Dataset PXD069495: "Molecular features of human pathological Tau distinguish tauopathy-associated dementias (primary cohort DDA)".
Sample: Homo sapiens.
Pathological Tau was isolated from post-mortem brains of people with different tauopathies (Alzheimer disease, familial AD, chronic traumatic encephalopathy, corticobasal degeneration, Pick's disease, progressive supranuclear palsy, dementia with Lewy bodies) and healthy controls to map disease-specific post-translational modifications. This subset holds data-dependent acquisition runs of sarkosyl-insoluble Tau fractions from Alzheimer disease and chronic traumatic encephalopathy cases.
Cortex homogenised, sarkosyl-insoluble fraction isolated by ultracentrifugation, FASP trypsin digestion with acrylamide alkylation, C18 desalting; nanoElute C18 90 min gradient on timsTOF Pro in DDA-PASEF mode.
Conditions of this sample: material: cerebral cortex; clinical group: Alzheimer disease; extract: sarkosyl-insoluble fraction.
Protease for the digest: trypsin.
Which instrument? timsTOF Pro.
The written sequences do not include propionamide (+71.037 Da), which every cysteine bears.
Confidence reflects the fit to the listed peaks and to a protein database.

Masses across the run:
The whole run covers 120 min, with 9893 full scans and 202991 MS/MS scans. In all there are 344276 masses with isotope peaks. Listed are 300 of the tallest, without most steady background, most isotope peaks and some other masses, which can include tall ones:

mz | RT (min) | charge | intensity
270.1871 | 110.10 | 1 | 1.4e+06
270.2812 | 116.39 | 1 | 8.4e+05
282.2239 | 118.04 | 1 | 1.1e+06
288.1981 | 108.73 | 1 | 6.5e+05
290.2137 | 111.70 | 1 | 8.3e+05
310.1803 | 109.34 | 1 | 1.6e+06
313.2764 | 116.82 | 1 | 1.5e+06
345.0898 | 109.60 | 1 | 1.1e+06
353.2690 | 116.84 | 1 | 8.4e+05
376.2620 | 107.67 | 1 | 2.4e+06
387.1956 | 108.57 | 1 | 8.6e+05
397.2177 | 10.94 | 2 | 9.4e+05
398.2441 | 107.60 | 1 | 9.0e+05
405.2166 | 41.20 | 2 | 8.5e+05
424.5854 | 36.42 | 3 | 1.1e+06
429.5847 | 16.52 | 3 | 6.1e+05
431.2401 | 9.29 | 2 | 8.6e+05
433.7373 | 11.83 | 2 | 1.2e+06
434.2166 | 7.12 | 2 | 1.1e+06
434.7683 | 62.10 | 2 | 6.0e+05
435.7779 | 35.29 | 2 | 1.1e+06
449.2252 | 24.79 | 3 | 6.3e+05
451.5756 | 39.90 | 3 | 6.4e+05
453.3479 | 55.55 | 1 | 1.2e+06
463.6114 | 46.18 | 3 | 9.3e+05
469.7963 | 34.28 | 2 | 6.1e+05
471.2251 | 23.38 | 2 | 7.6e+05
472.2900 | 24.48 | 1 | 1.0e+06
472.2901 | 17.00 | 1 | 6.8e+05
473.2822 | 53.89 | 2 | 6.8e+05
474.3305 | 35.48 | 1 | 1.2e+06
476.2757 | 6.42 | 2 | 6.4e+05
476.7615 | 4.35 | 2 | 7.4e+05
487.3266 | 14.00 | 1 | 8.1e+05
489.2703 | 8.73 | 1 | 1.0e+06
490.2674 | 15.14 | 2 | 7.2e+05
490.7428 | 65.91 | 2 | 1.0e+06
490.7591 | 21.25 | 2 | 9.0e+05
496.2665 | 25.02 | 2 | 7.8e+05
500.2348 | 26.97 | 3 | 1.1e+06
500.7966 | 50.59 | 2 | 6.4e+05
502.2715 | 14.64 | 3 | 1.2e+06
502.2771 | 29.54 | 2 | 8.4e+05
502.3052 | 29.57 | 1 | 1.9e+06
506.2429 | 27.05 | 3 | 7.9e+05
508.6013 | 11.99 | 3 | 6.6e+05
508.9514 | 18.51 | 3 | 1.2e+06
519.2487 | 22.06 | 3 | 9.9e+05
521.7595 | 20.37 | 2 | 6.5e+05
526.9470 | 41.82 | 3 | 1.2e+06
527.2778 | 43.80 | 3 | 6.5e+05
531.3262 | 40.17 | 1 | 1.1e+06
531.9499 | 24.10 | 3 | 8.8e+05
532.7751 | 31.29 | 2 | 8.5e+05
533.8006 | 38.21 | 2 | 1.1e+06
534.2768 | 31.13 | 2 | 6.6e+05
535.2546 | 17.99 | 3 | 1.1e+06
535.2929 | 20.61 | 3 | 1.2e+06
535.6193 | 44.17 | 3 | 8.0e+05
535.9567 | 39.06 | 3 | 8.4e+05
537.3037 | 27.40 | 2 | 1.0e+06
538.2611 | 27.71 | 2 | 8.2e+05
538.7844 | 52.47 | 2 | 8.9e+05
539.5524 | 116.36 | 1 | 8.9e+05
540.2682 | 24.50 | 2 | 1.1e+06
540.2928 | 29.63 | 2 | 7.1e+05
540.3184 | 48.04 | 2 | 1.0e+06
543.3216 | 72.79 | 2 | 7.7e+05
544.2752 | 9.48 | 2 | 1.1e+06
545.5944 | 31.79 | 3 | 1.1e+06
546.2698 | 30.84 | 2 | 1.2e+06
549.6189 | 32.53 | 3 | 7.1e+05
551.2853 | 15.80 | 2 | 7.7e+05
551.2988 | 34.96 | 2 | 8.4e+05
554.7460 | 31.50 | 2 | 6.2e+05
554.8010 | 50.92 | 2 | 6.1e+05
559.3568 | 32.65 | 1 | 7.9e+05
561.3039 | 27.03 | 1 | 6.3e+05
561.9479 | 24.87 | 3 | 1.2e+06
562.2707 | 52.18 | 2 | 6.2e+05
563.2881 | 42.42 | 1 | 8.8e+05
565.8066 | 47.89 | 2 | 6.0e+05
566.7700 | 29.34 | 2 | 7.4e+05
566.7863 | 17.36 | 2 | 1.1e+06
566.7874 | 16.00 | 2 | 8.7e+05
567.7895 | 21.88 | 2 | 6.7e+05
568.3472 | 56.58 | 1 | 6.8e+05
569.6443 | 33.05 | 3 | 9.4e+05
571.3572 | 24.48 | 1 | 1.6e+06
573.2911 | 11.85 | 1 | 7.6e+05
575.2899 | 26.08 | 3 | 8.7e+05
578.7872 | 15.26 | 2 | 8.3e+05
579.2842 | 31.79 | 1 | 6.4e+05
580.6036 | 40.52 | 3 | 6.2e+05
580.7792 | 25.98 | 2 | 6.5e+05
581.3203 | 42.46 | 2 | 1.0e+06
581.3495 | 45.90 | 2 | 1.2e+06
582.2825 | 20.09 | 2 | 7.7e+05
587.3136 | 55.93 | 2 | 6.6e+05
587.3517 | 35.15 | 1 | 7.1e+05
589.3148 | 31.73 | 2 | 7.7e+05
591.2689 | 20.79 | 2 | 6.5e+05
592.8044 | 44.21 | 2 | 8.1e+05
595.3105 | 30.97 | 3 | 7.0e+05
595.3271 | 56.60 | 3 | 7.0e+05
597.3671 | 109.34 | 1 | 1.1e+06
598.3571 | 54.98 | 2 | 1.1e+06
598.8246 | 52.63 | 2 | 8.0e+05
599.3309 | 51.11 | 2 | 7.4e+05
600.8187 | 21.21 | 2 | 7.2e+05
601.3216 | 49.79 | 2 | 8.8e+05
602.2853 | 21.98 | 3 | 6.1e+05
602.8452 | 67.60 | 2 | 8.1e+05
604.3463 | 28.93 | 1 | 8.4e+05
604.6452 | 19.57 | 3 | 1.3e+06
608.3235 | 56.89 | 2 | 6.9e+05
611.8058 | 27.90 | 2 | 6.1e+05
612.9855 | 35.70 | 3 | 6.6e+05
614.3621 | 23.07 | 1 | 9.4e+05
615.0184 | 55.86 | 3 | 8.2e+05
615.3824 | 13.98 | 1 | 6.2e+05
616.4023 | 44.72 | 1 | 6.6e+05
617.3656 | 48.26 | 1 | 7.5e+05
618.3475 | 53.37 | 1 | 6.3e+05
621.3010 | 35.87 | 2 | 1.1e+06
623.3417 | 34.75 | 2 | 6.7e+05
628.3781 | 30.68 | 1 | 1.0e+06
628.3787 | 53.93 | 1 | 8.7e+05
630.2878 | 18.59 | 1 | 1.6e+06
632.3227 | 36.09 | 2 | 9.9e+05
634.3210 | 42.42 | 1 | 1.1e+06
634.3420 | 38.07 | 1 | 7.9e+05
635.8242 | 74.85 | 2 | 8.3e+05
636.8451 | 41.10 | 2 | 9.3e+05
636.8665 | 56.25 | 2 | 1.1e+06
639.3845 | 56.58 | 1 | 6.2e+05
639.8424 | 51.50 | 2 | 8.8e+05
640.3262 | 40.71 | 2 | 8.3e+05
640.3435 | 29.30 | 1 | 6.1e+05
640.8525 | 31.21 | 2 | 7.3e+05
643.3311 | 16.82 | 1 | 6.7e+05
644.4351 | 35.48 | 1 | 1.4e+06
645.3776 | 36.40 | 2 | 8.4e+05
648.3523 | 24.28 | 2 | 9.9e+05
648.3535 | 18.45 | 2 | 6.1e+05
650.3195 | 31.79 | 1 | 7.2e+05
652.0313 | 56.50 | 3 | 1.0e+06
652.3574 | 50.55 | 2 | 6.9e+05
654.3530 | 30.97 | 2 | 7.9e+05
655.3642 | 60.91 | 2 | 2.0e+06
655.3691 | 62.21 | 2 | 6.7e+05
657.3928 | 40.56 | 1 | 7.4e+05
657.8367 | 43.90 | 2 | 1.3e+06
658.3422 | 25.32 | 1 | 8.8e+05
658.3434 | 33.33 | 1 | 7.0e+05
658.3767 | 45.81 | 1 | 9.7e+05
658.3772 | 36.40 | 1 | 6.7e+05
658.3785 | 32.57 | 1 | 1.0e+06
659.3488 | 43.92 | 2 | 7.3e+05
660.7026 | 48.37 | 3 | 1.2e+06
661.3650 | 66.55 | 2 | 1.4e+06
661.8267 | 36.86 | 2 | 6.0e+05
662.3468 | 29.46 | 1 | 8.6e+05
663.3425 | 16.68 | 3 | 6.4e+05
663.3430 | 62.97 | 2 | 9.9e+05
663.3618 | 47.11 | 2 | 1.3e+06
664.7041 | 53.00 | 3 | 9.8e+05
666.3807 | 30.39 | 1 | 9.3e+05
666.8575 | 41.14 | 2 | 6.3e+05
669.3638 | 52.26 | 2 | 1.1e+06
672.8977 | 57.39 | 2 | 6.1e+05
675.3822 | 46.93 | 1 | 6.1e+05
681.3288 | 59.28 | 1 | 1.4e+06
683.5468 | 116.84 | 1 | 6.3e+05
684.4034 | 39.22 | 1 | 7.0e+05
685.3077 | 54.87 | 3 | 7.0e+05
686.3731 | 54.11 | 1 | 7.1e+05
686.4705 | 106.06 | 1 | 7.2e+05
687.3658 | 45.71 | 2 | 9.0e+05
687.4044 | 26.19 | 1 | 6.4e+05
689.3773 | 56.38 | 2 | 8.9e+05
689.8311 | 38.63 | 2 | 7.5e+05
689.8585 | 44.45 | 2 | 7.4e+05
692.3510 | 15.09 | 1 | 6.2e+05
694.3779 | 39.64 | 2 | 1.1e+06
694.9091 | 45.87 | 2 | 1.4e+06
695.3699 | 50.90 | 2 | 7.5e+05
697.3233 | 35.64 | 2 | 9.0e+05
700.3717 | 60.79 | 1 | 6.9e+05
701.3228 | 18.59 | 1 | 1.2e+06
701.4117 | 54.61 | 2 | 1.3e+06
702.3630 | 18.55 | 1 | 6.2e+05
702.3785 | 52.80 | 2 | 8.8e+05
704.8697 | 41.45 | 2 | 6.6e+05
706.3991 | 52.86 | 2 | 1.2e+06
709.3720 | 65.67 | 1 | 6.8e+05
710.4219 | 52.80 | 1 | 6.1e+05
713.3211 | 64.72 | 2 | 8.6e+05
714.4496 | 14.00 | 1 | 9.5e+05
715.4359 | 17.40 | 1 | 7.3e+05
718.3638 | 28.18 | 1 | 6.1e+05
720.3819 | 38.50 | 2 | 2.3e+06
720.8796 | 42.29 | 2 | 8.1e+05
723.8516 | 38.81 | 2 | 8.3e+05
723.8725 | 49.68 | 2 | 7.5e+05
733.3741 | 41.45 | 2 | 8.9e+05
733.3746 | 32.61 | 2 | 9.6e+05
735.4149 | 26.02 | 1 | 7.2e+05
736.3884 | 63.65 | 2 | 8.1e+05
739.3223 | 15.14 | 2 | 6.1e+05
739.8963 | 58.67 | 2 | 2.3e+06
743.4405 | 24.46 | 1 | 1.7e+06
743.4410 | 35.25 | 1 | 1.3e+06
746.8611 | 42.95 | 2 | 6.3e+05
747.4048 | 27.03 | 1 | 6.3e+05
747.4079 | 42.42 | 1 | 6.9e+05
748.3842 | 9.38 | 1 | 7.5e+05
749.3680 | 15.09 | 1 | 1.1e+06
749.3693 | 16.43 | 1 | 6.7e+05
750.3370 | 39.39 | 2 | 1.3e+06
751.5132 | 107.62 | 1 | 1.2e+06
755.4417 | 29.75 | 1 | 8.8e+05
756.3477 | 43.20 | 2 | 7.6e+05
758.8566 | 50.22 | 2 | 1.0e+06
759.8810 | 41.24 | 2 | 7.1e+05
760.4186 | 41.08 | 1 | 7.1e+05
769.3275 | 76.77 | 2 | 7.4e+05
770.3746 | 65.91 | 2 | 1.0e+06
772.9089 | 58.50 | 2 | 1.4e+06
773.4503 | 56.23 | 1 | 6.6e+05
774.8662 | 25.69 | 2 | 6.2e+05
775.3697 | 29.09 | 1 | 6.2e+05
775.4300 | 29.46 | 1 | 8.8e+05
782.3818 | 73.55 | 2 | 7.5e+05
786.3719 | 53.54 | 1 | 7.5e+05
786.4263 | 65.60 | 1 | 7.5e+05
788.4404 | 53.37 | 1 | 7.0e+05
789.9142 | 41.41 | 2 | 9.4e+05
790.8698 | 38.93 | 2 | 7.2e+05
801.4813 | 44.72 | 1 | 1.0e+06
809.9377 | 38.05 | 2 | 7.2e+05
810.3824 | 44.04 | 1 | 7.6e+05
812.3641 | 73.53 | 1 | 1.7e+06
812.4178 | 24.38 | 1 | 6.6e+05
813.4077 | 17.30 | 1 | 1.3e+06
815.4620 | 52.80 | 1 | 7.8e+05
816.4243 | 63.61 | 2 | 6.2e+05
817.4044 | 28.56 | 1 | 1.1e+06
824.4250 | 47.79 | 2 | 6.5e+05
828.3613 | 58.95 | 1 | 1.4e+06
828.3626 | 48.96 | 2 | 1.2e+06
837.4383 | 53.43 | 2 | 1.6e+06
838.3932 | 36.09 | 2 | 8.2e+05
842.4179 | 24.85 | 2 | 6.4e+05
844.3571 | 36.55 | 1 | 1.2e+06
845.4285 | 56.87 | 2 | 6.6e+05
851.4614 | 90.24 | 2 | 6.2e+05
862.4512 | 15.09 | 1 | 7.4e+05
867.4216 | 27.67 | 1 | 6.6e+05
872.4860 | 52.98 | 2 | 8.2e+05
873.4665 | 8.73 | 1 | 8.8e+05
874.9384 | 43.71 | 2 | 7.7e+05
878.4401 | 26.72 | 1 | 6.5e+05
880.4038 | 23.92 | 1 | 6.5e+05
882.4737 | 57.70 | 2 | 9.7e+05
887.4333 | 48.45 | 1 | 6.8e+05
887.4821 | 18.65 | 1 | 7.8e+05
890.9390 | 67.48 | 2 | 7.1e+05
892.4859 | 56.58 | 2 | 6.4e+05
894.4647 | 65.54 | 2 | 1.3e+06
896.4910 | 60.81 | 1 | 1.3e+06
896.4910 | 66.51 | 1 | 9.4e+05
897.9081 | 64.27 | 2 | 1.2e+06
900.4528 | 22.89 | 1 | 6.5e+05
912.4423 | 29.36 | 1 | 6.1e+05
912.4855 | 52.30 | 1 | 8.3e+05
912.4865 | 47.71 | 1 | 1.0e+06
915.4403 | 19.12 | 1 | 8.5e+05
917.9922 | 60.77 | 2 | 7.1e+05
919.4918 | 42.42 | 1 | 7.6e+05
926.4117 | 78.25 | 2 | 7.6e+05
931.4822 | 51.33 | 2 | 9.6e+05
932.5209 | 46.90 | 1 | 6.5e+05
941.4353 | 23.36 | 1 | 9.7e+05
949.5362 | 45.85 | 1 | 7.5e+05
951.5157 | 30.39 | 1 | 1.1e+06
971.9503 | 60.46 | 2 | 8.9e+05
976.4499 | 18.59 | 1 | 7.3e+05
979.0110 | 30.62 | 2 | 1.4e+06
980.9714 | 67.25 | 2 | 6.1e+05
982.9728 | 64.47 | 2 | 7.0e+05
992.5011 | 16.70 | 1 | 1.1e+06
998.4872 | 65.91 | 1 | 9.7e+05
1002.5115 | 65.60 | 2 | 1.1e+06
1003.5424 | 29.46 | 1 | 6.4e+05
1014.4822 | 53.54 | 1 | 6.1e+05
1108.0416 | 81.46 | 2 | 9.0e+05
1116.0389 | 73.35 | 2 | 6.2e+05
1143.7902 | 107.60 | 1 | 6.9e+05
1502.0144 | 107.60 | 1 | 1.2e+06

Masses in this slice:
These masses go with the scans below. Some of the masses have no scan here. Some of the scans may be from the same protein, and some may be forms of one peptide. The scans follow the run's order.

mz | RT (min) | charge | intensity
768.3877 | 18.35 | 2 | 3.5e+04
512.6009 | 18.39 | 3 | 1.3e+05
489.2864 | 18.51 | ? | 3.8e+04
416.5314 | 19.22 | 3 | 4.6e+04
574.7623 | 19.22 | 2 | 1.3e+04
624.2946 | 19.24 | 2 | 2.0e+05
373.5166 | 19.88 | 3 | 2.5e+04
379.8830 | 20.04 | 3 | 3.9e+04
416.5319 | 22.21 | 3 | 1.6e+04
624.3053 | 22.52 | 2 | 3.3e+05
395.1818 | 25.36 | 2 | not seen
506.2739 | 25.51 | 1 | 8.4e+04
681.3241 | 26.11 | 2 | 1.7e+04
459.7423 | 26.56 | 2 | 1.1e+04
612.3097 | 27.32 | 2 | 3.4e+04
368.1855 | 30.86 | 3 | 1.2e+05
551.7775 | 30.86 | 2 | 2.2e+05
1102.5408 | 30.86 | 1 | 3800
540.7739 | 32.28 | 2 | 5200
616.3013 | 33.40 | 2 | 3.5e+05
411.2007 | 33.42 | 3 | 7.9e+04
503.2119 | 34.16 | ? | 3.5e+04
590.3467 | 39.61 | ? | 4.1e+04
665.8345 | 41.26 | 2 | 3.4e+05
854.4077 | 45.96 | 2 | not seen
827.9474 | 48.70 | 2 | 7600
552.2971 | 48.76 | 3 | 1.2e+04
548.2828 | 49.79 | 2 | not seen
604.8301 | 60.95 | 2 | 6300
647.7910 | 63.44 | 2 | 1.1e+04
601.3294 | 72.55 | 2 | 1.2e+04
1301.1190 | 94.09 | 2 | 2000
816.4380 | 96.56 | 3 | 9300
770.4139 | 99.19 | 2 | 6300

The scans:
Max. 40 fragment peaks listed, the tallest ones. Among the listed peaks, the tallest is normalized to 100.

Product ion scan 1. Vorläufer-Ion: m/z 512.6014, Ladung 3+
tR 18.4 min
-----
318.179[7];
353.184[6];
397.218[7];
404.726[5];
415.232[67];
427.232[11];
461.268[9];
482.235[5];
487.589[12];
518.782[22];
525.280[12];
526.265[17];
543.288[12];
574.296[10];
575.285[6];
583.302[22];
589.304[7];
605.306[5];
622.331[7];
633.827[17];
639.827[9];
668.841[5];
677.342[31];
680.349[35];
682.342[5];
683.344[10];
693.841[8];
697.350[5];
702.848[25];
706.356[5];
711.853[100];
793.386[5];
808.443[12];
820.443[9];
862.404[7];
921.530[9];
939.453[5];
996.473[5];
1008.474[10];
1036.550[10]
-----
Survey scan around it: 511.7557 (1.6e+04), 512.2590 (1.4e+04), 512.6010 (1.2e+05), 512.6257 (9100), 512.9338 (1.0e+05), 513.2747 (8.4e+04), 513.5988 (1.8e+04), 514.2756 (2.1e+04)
Identified fragments:
ion	m/z
y7	808.44
y7^2	404.73
y8 +L	921.53
y8^2	461.27
y9 +D	1036.55
y9^2	518.78
y10^2 +E	583.30
y10-H2O^2	574.30
ID: EQIEDLAKYVAEK (highly likely)

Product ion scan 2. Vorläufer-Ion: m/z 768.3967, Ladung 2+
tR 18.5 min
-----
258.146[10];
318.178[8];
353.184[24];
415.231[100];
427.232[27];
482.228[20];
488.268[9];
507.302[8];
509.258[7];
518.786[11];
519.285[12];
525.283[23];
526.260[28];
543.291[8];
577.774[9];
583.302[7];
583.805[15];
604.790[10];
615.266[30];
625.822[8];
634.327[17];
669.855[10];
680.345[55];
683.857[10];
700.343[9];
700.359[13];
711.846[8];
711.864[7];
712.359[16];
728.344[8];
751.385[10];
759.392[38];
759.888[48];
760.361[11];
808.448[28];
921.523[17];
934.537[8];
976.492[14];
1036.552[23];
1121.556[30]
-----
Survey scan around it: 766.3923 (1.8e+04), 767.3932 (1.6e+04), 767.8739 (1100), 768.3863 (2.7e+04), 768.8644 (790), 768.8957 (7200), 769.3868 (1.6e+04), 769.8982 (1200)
Same neutral mass as scan 1, in a different charge state and at about the same time. The peaks in common include that scan's y7, y8, y9, y9^2 and y10^2.
Identified fragments:
ion	m/z
y7	808.45
y8 +L	921.52
y9 +D	1036.55
y9^2	518.79
y10^2 +E	583.30
b5	615.27
b6 +L	728.34
y2-H2O	258.15
b3-H2O	353.18
b4-H2O	482.23
a6	700.34
precursor-H2O^2	759.39
precursor-NH3^2	759.89
y9^2 isotope	519.29
ID: EQIEDLAKYVAEK (highly likely)

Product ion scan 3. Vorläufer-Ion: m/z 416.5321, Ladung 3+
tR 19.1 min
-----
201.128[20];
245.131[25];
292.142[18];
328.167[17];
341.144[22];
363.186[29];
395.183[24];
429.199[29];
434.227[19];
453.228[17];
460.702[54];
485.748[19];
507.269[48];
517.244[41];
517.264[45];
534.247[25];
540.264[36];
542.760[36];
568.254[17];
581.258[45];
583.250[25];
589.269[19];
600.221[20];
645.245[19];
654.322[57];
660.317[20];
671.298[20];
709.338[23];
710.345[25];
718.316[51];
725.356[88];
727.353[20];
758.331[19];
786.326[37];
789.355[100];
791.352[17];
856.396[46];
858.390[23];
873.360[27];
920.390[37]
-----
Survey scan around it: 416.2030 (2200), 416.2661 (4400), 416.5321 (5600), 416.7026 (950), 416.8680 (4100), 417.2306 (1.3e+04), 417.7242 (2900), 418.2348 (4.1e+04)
Identified fragments:
ion	m/z
y3 +SKE	363.19
y4 +A	434.23
y5 +M[Oxidation]	581.26
y6 +H	718.32
y7 +A	789.36
y7^2	395.18
y8 +M	920.39
y8^2	460.70
y9^2 +L	517.24
y5-CH4SO	517.26
y6-CH4SO	654.32
y7-CH4SO	725.36
y8-CH4SO	856.40
internal LMAH	453.23
ID: VDLMAHM[Oxidation]ASKE (almost certain)

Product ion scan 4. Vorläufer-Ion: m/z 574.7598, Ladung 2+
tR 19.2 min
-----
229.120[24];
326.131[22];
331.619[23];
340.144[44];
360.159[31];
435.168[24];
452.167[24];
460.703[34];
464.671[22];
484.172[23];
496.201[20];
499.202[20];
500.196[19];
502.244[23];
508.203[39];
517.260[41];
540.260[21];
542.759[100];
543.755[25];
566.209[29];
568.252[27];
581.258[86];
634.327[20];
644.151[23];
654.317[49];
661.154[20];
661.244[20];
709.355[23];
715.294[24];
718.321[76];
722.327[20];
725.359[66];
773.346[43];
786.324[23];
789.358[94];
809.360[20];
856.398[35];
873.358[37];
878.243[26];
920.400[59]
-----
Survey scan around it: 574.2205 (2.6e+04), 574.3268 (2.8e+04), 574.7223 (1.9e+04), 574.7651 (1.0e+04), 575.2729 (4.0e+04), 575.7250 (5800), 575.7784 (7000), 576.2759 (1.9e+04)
Against scan 3, this peptide measures about 99.07 Da lighter. The two peak together, so the shorter may have broken off the longer in the ion source. The peaks in common include scan 3's y5, y6, y7, y8 and y8^2.
Identified fragments:
ion	m/z
y5	581.26
y6 +H	718.32
y7 +A	789.36
y8 +M	920.40
y8^2	460.70
b2 +DL	229.12
b3 +M	360.16
b5 +AH	568.25
b6 +M[Oxidation]	715.29
b7 +A	786.32
b8 +S	873.36
y5-CH4SO	517.26
y6-CH4SO	654.32
y7-CH4SO	725.36
y8-CH4SO	856.40
b7-CH4SO	722.33
b8-CH4SO	809.36
a5	540.26
precursor-CH4SO^2	542.76
internal MAH	340.14
ID: DLMAHM[Oxidation]ASKE (almost certain)

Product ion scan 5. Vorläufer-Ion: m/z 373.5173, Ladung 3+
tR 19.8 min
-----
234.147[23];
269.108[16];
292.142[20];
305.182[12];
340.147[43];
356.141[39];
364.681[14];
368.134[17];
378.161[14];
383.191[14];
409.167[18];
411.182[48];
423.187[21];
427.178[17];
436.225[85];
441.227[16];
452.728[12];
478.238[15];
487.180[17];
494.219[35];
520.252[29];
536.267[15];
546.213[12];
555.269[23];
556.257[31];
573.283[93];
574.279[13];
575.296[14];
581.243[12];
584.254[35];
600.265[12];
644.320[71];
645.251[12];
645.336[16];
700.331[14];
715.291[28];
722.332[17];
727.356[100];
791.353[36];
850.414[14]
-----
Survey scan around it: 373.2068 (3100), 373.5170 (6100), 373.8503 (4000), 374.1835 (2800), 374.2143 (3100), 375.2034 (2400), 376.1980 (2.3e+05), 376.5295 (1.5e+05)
Compared with scan 3, this peptide measures about 129.04 Da lighter. Shifted by that mass, divided by the ion's charge: that scan's y3 to 234.15 (y2 here), y4 to 305.18 (y3 here), y8 to 791.35 (y7 here), y9^2 to 452.73 (y8^2 here).
Identified fragments:
ion	m/z
y2 +SK	234.15
y3 +A	305.18
y4 +M	436.23
y5 +H	573.28
y6 +A	644.32
y7 +M[Oxidation]	791.35
y8^2 +L	452.73
y5-H2O	555.27
y5-NH3	556.26
y7-CH4SO	727.36
internal AHM	340.15
internal M[Oxidation]AH	356.14
internal AHMA	411.18
internal HMAS	427.18
internal M[Oxidation]AHM	487.18
ID: VDLM[Oxidation]AHMASK (almost certain)

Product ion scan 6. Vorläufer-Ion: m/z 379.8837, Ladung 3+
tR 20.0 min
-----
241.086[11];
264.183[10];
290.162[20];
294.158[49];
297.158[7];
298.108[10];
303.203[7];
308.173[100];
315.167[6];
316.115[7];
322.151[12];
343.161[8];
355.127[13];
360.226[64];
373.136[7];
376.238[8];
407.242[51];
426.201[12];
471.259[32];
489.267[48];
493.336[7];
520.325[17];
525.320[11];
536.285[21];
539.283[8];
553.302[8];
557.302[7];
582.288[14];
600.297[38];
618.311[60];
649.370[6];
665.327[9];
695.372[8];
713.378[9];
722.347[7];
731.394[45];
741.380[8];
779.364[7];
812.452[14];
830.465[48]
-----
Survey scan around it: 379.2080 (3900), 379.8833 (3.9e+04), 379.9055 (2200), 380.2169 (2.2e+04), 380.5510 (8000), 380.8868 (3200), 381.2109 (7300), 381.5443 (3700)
Identified fragments: -
ID: no peptide assigned

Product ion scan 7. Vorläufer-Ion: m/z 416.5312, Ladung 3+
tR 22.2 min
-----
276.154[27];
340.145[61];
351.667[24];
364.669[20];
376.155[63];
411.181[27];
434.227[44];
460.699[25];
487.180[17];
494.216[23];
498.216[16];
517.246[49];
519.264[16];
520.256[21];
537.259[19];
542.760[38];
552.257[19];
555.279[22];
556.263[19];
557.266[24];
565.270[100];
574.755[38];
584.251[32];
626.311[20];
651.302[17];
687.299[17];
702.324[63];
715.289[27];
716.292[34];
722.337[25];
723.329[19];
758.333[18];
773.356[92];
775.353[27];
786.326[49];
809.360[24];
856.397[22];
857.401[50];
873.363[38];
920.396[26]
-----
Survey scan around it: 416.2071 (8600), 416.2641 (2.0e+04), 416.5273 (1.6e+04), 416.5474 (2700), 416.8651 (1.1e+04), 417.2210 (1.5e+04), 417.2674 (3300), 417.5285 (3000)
The same precursor as scan 3, but 3 min later. A modification may sit on another residue here, which would move the fragments between the two sites. The peaks in common include that scan's y4, y8, y8^2 and y9^2.
Identified fragments:
ion	m/z
y2 +KE	276.15
y4 +AS	434.23
y5 +M	565.27
y6 +H	702.32
y6^2	351.67
y7 +A	773.36
y8 +M[Oxidation]	920.40
y8^2	460.70
y9^2 +L	517.25
y10^2 +D	574.76
y8-CH4SO	856.40
y10-CH4SO^2	542.76
internal AHM	340.15
internal DLM[Oxidation]	376.16
internal AHMA	411.18
internal M[Oxidation]AHM	487.18
ID: VDLM[Oxidation]AHMASKE (almost certain)

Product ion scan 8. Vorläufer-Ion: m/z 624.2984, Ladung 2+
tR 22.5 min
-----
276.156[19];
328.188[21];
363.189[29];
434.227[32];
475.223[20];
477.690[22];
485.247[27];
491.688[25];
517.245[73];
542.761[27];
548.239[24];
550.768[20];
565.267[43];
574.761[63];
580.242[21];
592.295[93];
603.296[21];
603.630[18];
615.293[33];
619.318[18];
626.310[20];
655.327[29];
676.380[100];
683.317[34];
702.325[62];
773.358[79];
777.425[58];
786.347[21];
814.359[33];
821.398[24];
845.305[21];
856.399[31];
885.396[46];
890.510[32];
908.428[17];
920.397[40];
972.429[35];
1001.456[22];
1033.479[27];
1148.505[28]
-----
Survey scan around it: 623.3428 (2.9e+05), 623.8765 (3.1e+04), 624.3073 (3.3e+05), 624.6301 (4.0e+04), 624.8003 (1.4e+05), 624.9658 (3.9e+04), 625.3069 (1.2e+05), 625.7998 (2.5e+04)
The same neutral mass as scan 3, in a different charge state, but 3 min later. A modification may sit on another residue here, which would move the fragments between the two sites. Shared peaks include that scan's y3, y4, y8 and y9^2.
Identified fragments:
ion	m/z
y2 +KE	276.16
y3 +S	363.19
y4 +A	434.23
y5 +M	565.27
y6 +H	702.33
y7 +A	773.36
y8 +M[Oxidation]	920.40
y9 +L	1033.48
y9^2	517.25
y10 +D	1148.51
y10^2	574.76
b3 +VDL	328.19
b4 +M[Oxidation]	475.22
b6 +AH	683.32
b7 +M	814.36
b8 +A	885.40
b9 +S	972.43
b10^2 +K	550.77
y5-NH3	548.24
y8-CH4SO	856.40
y9-CH4SO^2	485.25
y10-CH4SO^2	542.76
b6-CH4SO	619.32
b8-CH4SO	821.40
b9-CH4SO	908.43
a6	655.33
precursor-CH4SO^2	592.30
precursor-H2O^2	615.29
ID: VDLM[Oxidation]AHMASKE (almost certain)

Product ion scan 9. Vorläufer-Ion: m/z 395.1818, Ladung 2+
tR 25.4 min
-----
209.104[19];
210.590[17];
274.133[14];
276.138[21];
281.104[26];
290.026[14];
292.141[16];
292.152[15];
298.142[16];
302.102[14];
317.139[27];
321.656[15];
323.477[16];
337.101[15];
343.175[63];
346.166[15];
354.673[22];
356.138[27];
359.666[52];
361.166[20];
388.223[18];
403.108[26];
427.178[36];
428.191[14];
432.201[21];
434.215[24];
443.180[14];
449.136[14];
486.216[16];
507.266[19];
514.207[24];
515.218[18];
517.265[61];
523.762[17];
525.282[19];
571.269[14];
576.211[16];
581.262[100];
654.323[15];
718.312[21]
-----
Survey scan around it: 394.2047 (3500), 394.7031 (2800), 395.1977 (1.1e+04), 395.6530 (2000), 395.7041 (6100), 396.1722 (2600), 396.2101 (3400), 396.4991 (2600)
Relative to scan 4, the neutral mass is about 359.16 Da lighter. Shared peaks include that scan's y5 and y6. Shifted by that mass: scan 4's b6 to 356.14 (b3 here), b7 to 427.18 (b4 here), b8 to 514.21 (b5 here).
Identified fragments:
ion	m/z
y5	581.26
y6 +H	718.31
y6^2	359.67
b2 +AH	209.10
b3 +M[Oxidation]	356.14
b4 +A	427.18
b5 +S	514.21
b6^2 +K	321.66
y3-NH3	346.17
y5-CH4SO	517.27
y6-CH4SO	654.32
b3-CH4SO	292.14
a5	486.22
ID: AHM[Oxidation]ASKE (almost certain)

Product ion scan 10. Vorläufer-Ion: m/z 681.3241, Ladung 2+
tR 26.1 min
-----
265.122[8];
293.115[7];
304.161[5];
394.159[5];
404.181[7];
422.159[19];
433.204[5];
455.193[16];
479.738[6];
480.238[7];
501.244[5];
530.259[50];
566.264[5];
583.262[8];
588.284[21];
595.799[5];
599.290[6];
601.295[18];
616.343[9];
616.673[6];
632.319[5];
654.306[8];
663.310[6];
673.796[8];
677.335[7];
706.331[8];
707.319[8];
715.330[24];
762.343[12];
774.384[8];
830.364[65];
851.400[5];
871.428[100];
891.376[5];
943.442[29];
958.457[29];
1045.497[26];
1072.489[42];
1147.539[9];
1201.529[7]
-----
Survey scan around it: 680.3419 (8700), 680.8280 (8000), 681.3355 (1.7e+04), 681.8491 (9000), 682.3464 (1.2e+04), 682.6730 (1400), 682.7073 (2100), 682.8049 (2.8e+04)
Identified fragments:
ion	m/z
y3 +YYR	501.24
y4 +S	588.28
y6 +SV	774.38
y7 +P	871.43
y8 +S	958.46
y8^2	479.74
y9 +S	1045.50
b5	404.18
y8^2 isotope	480.24
ID: AGSTSSPSVSYYR (almost certain)

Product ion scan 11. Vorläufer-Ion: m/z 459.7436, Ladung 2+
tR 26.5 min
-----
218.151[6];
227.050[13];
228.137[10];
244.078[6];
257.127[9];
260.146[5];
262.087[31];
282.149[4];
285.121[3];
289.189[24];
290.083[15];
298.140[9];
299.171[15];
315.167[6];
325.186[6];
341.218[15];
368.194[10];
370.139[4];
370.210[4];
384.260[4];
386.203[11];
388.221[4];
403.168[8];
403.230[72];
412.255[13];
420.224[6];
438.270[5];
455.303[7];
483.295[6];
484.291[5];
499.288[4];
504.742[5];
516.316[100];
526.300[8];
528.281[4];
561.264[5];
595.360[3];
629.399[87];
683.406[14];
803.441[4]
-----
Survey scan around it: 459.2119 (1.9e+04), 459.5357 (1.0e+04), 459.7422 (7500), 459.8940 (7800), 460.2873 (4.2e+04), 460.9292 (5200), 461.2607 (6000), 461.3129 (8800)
Identified fragments:
ion	m/z
y2 +AK	218.15
y3 +A	289.19
y4 +N	403.23
y5 +I	516.32
y6 +L	629.40
y7 +C	803.44
b2 +DC	290.08
b3 +L	403.17
y4-NH3	386.20
y5-NH3	499.29
a2	262.09
internal IN	228.14
internal NAA	257.13
internal INA	299.17
internal LIN	341.22
internal INAA	370.21
internal LINA	412.26
ID: DCLINAAK (almost certain)

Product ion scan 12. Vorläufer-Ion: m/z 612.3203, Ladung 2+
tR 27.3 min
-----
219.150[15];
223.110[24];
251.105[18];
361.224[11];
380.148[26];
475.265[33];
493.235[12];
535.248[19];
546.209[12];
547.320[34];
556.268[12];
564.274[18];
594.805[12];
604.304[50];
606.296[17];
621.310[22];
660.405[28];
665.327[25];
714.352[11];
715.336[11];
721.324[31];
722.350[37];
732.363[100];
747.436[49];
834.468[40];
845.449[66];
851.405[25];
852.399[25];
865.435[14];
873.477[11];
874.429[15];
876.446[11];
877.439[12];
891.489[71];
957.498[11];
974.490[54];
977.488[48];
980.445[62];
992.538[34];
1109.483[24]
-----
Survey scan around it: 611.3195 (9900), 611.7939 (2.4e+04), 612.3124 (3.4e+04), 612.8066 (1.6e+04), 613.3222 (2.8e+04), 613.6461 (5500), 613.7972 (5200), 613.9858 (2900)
Identified fragments:
ion	m/z
y3 +SVR	361.22
y5 +SV	547.32
y6 +L	660.41
y7 +S	747.44
y8 +S	834.47
y9 +G	891.49
y10 +T	992.54
y9-H2O	873.48
ID: SGSTGSSLSVSVR (almost certain)

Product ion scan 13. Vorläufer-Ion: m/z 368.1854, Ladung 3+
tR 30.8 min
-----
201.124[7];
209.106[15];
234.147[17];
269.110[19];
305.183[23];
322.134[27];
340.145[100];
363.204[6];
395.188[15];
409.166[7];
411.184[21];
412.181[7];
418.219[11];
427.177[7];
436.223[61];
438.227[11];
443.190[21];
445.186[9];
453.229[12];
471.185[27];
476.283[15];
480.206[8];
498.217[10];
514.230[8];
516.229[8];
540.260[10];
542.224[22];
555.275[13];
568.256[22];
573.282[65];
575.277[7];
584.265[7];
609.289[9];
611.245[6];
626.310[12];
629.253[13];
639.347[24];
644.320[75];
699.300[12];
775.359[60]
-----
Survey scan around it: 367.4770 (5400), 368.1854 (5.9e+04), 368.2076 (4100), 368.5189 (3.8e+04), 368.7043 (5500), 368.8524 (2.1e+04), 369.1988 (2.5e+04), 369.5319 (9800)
Against scan 5, the neutral mass is about 16.00 Da lighter. Shared peaks include that scan's y2, y3, y4, y5 and y6. Shifted by that mass: scan 5's y7 to 775.36.
Identified fragments:
ion	m/z
y2 +SK	234.15
y3 +A	305.18
y4 +M	436.22
y5 +H	573.28
y6 +A	644.32
y7 +M	775.36
y5-H2O	555.28
y6-H2O	626.31
internal AH	209.11
internal MAH	340.15
internal AHMA	411.18
internal HMAS	427.18
internal LMAH	453.23
internal MAHM	471.19
ID: VDLMAHMASK (almost certain)

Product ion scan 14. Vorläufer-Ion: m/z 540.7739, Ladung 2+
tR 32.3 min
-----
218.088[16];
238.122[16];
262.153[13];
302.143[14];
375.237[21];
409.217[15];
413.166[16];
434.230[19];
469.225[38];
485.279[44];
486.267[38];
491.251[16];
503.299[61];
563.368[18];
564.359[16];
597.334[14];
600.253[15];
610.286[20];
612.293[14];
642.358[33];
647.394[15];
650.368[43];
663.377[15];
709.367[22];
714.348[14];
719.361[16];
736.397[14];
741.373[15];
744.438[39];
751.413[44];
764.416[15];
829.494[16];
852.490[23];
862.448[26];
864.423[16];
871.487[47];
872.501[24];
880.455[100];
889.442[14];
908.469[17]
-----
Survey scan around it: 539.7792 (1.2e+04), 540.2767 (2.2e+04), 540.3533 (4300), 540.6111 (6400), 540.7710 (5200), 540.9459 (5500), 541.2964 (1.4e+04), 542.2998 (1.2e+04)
Identified fragments:
ion	m/z
y2 +SR	262.15
y3 +L	375.24
y4 +Q	503.30
y5 +F	650.37
y6 +T	751.41
y7 +E	880.46
y4-H2O	485.28
y4-NH3	486.27
y7-H2O	862.45
b4-H2O	413.17
ID: AEETFQLSR (almost certain)

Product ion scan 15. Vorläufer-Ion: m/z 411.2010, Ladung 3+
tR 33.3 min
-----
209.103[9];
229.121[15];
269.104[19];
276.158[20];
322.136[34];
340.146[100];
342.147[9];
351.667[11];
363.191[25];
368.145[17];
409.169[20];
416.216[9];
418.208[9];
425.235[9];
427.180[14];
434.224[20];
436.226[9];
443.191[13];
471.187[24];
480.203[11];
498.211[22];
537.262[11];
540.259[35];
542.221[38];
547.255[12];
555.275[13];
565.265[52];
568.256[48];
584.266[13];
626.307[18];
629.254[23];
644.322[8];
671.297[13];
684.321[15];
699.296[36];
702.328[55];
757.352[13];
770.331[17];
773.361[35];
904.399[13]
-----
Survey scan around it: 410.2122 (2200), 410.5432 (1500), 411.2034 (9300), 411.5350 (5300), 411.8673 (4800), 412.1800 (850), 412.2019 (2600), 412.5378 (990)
Compared with scan 7, the neutral mass is about 15.99 Da lighter. Shared peaks include scan 7's y2, y4, y5, y6, y6^2 and y7. Moved by the same mass: scan 7's y8 to 904.40.
Identified fragments:
ion	m/z
y2 +KE	276.16
y3 +S	363.19
y4 +A	434.22
y5 +M	565.27
y6 +H	702.33
y6^2	351.67
y7 +A	773.36
y8 +M	904.40
y4-H2O	416.22
y4-NH3^2	209.10
y5-H2O	547.26
y6-H2O	684.32
internal MAH	340.15
internal MAHM	471.19
ID: VDLMAHMASKE (almost certain)

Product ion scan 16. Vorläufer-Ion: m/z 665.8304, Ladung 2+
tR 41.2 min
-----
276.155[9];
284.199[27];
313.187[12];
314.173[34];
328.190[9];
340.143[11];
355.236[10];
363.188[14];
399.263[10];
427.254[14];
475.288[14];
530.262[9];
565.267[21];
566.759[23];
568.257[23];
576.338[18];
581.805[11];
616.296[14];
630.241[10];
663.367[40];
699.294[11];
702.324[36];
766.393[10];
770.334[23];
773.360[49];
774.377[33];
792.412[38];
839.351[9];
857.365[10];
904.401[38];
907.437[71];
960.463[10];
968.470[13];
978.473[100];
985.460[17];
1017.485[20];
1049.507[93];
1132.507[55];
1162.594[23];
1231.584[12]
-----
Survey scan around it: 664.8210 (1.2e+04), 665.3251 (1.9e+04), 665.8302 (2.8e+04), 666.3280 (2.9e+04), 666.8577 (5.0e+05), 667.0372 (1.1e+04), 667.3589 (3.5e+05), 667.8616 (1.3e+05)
Against scan 15, this peptide measures about 99.07 Da heavier. Shared peaks include scan 15's y2, y3, y5, y6, y7 and y8.
Identified fragments:
ion	m/z
y2 +KE	276.16
y3 +S	363.19
y5 +MA	565.27
y6 +H	702.32
y7 +A	773.36
y8 +M	904.40
y9 +L	1017.49
y10 +D	1132.51
y10^2	566.76
y11 +V	1231.58
y11^2	616.30
b3 +VVD	314.17
b4 +L	427.25
b7 +MAH	766.39
b9 +MA	968.47
a4	399.26
internal MAH	340.14
ID: VVDLMAHMASKE (almost certain)

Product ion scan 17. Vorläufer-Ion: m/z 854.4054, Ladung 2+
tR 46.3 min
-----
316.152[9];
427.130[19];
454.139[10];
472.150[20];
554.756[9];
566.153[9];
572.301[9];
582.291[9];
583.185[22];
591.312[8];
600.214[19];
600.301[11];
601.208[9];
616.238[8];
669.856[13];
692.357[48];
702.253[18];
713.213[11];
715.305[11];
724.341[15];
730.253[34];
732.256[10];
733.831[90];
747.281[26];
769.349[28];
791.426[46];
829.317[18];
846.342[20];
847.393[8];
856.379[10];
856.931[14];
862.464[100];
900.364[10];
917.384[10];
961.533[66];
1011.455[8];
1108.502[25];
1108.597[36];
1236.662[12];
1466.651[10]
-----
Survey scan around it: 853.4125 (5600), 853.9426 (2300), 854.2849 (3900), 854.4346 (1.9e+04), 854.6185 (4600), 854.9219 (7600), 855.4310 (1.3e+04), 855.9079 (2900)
Identified fragments:
ion	m/z
y5	724.34
y8 +SAE	1011.46
y9 +P	1108.50
y9^2	554.76
y13	1466.65
y13^2	733.83
y14^2 +A	769.35
b7	600.30
b7-H2O	582.29
a7	572.30
ID: VAAPSSSPSAEAEYWR (highly likely)

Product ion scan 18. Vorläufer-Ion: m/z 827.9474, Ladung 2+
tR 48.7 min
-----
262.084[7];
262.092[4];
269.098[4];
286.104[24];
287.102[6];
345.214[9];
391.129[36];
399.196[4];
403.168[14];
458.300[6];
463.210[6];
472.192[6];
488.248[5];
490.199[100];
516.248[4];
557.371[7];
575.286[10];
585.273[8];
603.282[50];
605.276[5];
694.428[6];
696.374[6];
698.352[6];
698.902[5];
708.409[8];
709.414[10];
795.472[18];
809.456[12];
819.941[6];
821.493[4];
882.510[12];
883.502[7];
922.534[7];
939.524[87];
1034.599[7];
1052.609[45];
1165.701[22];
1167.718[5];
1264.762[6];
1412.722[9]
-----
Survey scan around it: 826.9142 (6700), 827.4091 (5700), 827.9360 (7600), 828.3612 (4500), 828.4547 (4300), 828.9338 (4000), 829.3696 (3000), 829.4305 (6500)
Identified fragments:
ion	m/z
y3 +TPK	345.21
y4 +L	458.30
y5 +V	557.37
y6 +H	694.43
y7 +T	795.47
y8 +S	882.51
y9 +G	939.52
y10 +I	1052.61
y11 +I	1165.70
y12 +V	1264.76
b2 +SC	262.08
b3 +E	391.13
b4 +V	490.20
b5 +I	603.28
y10-H2O	1034.60
b4-H2O	472.19
b5-H2O	585.27
b6-H2O	698.35
a5	575.29
internal CEV	403.17
internal CEVI	516.25
ID: SCEVIIGSTHVLTPK (almost certain)

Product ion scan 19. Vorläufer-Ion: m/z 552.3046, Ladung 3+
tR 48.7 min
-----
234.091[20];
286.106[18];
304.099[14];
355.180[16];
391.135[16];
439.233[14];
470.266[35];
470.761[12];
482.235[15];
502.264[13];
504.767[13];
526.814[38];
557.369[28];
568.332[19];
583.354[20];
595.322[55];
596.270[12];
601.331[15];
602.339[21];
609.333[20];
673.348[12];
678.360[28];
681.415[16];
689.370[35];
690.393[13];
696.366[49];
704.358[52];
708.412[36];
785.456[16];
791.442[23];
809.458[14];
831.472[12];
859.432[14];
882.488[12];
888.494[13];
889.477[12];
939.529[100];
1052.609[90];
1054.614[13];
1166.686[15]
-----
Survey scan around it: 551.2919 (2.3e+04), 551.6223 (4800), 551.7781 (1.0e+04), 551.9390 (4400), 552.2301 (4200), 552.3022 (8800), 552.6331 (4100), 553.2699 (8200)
The same neutral mass as scan 18, at another charge and at about the same time. The peaks in common include that scan's b3, y5, y9 and y10.
Identified fragments:
ion	m/z
y5	557.37
y8 +STH	882.49
y9 +G	939.53
y9^2	470.27
y10 +I	1052.61
y10^2	526.81
y11^2 +I	583.35
b3 +SCE	391.14
a2	234.09
ID: SCEVIIGSTHVLTPK (highly likely)

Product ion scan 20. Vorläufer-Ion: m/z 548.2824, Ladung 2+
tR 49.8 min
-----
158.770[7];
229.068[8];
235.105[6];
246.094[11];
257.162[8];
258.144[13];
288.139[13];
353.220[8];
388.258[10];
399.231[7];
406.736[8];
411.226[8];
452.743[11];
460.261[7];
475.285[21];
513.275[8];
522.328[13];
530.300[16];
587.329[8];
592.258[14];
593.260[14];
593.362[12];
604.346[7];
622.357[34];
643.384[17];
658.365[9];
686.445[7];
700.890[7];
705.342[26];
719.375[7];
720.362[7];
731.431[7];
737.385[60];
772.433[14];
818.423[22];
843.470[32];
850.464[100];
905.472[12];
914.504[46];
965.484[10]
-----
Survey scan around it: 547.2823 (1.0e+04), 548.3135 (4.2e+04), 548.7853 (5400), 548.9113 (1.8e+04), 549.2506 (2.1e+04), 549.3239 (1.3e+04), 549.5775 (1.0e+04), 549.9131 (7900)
Identified fragments:
ion	m/z
y3 +LQK	388.26
y4 +S	475.29
y5 +F	622.36
y6 +D	737.39
y7 +L	850.46
b2 +AC	246.09
y2-H2O	257.16
y2-NH3	258.14
y5-H2O	604.35
y6-H2O	719.38
y6-NH3	720.36
internal CL	288.14
ID: ACLDFSLQK (almost certain)

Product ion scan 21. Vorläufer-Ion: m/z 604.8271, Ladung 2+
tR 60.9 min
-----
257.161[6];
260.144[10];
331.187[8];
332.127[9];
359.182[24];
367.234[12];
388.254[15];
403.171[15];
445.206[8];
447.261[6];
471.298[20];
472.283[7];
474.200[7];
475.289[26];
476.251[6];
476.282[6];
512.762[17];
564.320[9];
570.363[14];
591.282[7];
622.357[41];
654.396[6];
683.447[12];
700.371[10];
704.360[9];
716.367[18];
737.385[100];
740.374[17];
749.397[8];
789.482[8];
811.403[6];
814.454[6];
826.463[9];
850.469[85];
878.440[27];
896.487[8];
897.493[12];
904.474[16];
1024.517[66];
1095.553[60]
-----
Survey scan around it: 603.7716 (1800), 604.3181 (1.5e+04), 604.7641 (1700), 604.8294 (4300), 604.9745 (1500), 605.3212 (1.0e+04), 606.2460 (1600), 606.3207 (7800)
Relative to scan 20, the neutral mass is about 113.09 Da heavier. Shared peaks include scan 20's y3, y4, y5, y6 and y7.
Identified fragments:
ion	m/z
y3 +LQK	388.25
y4 +S	475.29
y5 +F	622.36
y6 +D	737.39
y7 +L	850.47
y8 +C	1024.52
y8^2	512.76
y9 +A	1095.55
y2-H2O	257.16
internal ACLD	474.20
internal FSLQ	476.25
ID: IACLDFSLQK (almost certain)

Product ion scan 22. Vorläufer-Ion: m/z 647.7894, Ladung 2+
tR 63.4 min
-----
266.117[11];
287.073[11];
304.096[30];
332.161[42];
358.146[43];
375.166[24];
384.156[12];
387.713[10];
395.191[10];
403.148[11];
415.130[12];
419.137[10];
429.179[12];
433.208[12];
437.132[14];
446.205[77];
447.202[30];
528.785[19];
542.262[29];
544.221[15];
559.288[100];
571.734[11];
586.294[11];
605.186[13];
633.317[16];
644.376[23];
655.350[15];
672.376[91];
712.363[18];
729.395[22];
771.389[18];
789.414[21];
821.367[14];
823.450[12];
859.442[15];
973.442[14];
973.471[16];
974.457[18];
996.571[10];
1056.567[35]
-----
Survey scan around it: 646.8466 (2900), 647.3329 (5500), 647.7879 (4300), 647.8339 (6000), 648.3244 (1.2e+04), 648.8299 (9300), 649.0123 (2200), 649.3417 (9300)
Identified fragments:
ion	m/z
y3 +DEC	437.13
b3 +NPY	375.17
b4 +A	446.21
b5 +L	559.29
b6 +L	672.38
b7 +G	729.40
b9 +ED	973.47
y2-H2O	304.10
y5-H2O	605.19
b3-NH3	358.15
b4-NH3	429.18
b5-NH3	542.26
b6-NH3	655.35
b7-NH3	712.36
a6	644.38
internal PYA	332.16
ID: NPYALLGEDEC (almost certain)

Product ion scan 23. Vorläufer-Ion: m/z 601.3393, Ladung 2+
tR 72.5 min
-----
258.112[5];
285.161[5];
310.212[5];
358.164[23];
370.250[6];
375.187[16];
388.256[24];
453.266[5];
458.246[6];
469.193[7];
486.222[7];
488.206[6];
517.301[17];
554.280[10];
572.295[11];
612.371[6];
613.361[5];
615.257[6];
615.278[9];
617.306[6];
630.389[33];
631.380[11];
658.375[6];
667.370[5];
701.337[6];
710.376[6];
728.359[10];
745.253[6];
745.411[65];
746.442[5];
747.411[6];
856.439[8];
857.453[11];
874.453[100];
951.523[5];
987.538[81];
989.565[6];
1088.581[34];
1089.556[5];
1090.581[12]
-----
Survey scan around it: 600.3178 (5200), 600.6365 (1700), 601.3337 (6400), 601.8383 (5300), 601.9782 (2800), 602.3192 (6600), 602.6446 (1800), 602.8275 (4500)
Identified fragments:
ion	m/z
y3 +QLK	388.26
y4 +E	517.30
y5 +L	630.39
y6 +D	745.41
y7 +E	874.45
y8 +L	987.54
y9 +T	1088.58
b5	572.30
y5-H2O	612.37
y5-NH3	613.36
y7-H2O	856.44
b3-H2O	310.21
b5-H2O	554.28
b6-H2O	667.37
internal LED	358.16
internal DLEQ	486.22
ID: ITLEDLEQLK (almost certain)

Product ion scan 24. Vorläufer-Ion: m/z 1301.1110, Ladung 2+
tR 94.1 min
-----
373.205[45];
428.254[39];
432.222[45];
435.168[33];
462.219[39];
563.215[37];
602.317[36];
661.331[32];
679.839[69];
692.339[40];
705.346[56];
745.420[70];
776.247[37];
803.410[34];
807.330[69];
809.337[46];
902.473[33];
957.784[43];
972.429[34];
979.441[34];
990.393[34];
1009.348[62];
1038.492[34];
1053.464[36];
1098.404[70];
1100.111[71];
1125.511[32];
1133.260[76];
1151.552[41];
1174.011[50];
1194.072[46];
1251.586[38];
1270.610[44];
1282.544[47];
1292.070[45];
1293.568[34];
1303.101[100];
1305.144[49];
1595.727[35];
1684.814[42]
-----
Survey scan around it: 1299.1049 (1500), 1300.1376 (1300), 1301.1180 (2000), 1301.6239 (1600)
Identified fragments:
ion	m/z
y4	432.22
y8	803.41
y9 +V	902.47
b5	563.22
b7 +ML	807.33
ID: SQMESMLISGYALNCVVGSQGMPK (about even)

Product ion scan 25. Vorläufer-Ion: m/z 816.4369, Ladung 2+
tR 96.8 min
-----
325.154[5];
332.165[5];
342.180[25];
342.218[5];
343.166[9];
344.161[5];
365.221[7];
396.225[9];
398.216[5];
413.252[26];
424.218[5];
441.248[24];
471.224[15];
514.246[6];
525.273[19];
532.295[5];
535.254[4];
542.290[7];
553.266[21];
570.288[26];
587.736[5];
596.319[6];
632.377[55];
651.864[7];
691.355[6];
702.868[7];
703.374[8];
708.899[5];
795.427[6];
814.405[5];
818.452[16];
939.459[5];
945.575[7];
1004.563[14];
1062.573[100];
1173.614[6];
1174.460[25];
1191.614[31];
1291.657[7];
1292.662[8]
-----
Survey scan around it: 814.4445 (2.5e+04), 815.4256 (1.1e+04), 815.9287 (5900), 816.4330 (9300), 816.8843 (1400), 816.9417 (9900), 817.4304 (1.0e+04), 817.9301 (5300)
Identified fragments:
ion	m/z
y3 +FAK	365.22
y6 +PGL	632.38
y7 +W	818.45
y9 +PF	1062.57
y10 +E	1191.61
y10^2	596.32
y12^2 +NV	702.87
b4	342.18
b5 +V	441.25
b6 +E	570.29
b8 +PF	814.41
y10-H2O	1173.61
b4-NH3	325.15
b5-NH3	424.22
b6-NH3	553.27
a5	413.25
a6	542.29
y12^2 isotope	703.37
ID: AGVNVEPFWPGLFAK (almost certain)

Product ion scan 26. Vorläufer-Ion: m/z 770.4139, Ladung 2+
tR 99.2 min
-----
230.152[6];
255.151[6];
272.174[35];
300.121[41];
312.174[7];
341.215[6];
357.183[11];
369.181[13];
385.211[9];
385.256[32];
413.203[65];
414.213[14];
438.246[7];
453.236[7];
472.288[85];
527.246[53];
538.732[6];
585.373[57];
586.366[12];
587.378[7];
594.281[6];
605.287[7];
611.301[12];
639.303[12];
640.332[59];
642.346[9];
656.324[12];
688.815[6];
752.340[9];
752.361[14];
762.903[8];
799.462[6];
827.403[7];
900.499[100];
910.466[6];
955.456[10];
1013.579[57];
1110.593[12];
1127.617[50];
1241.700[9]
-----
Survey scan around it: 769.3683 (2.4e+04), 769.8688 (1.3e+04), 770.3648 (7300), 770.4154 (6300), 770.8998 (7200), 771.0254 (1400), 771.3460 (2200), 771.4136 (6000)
Identified fragments:
ion	m/z
y2 +PR	272.17
y3 +L	385.26
y4 +S	472.29
y5 +I	585.37
y7 +EW	900.50
y8 +L	1013.58
y9 +N	1127.62
b3 +[Acetyl]-AAD	300.12
b4 +L	413.20
b5 +N	527.25
b6 +L	640.33
b8 +EW	955.46
y9-NH3	1110.59
b7-NH3	752.34
a4	385.21
ID: [Acetyl]-AADLNLEWISLPR (almost certain)

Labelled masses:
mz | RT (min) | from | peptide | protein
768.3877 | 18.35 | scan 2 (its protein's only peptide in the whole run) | EQIEDLAKYVAEK | ARMC3 (rests on one peptide)
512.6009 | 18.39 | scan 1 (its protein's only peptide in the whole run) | EQIEDLAKYVAEK | ARMC3 (rests on one peptide)
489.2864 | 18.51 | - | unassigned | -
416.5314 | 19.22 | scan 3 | VDLMAHM[Oxidation]ASKE | GAPDH
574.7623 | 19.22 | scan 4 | DLMAHM[Oxidation]ASKE | GAPDH
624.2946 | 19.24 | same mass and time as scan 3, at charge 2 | VDLMAHM[Oxidation]ASKE | GAPDH
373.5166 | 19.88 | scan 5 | VDLM[Oxidation]AHMASK | GAPDH
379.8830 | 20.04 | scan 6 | unassigned | -
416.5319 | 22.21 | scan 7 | VDLM[Oxidation]AHMASKE | GAPDH
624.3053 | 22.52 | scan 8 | VDLM[Oxidation]AHMASKE | GAPDH
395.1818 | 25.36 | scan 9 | AHM[Oxidation]ASKE | GAPDH
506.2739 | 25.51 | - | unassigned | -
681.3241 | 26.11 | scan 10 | AGSTSSPSVSYYR | PIK3R4
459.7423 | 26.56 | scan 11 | DCLINAAK | TCP1
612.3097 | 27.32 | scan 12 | SGSTGSSLSVSVR | ARFGEF3
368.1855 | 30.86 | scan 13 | VDLMAHMASK | GAPDH
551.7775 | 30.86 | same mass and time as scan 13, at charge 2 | VDLMAHMASK | GAPDH
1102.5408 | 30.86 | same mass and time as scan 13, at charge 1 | VDLMAHMASK | GAPDH
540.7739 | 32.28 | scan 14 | AEETFQLSR | STXBP3
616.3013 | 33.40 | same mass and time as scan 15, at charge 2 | VDLMAHMASKE | GAPDH
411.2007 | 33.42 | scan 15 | VDLMAHMASKE | GAPDH
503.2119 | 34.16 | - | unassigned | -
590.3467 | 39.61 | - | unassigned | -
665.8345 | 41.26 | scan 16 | VVDLMAHMASKE | GAPDH
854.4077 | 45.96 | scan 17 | VAAPSSSPSAEAEYWR | ARFGEF3
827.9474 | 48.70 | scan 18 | SCEVIIGSTHVLTPK | STXBP3
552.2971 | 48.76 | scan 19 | SCEVIIGSTHVLTPK | STXBP3
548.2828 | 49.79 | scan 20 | ACLDFSLQK | TCP1
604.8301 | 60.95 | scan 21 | IACLDFSLQK | TCP1
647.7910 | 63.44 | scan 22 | NPYALLGEDEC | GNL1
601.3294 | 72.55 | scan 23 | ITLEDLEQLK | PEA15
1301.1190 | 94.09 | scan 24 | SQMESMLISGYALNCVVGSQGMPK (uncertain) | TCP1, if the peptide is right
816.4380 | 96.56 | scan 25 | AGVNVEPFWPGLFAK | RPLP1
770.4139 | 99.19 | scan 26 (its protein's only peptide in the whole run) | [Acetyl]-AADLNLEWISLPR | PLEKHA5 (rests on one peptide)

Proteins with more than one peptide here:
- Scans 3, 4, 5, 7, 8, 9, 13, 15 and 16: 5 peptides of Glyceraldehyde-3-phosphate dehydrogenase (GAPDH, P04406). These scans cover residues 324-335 of its 335 residues.
- Scans 11, 20 and 21: 3 peptides of T-complex protein 1 subunit alpha (TCP1, P17987). These scans cover residues 146-153 and 234-243 of its 556 residues. Scan 24 may belong here too.
- Scans 12 and 17: 2 peptides of Brefeldin A-inhibited guanine nucleotide-exchange protein 3 (ARFGEF3, Q5TH69). These scans cover residues 1645-1660 and 2095-2107 of its 2177 residues.
- Scans 14, 18 and 19: 2 peptides of Syntaxin-binding protein 3 (STXBP3, O00186). These scans cover residues 465-473 and 556-570 of its 592 residues.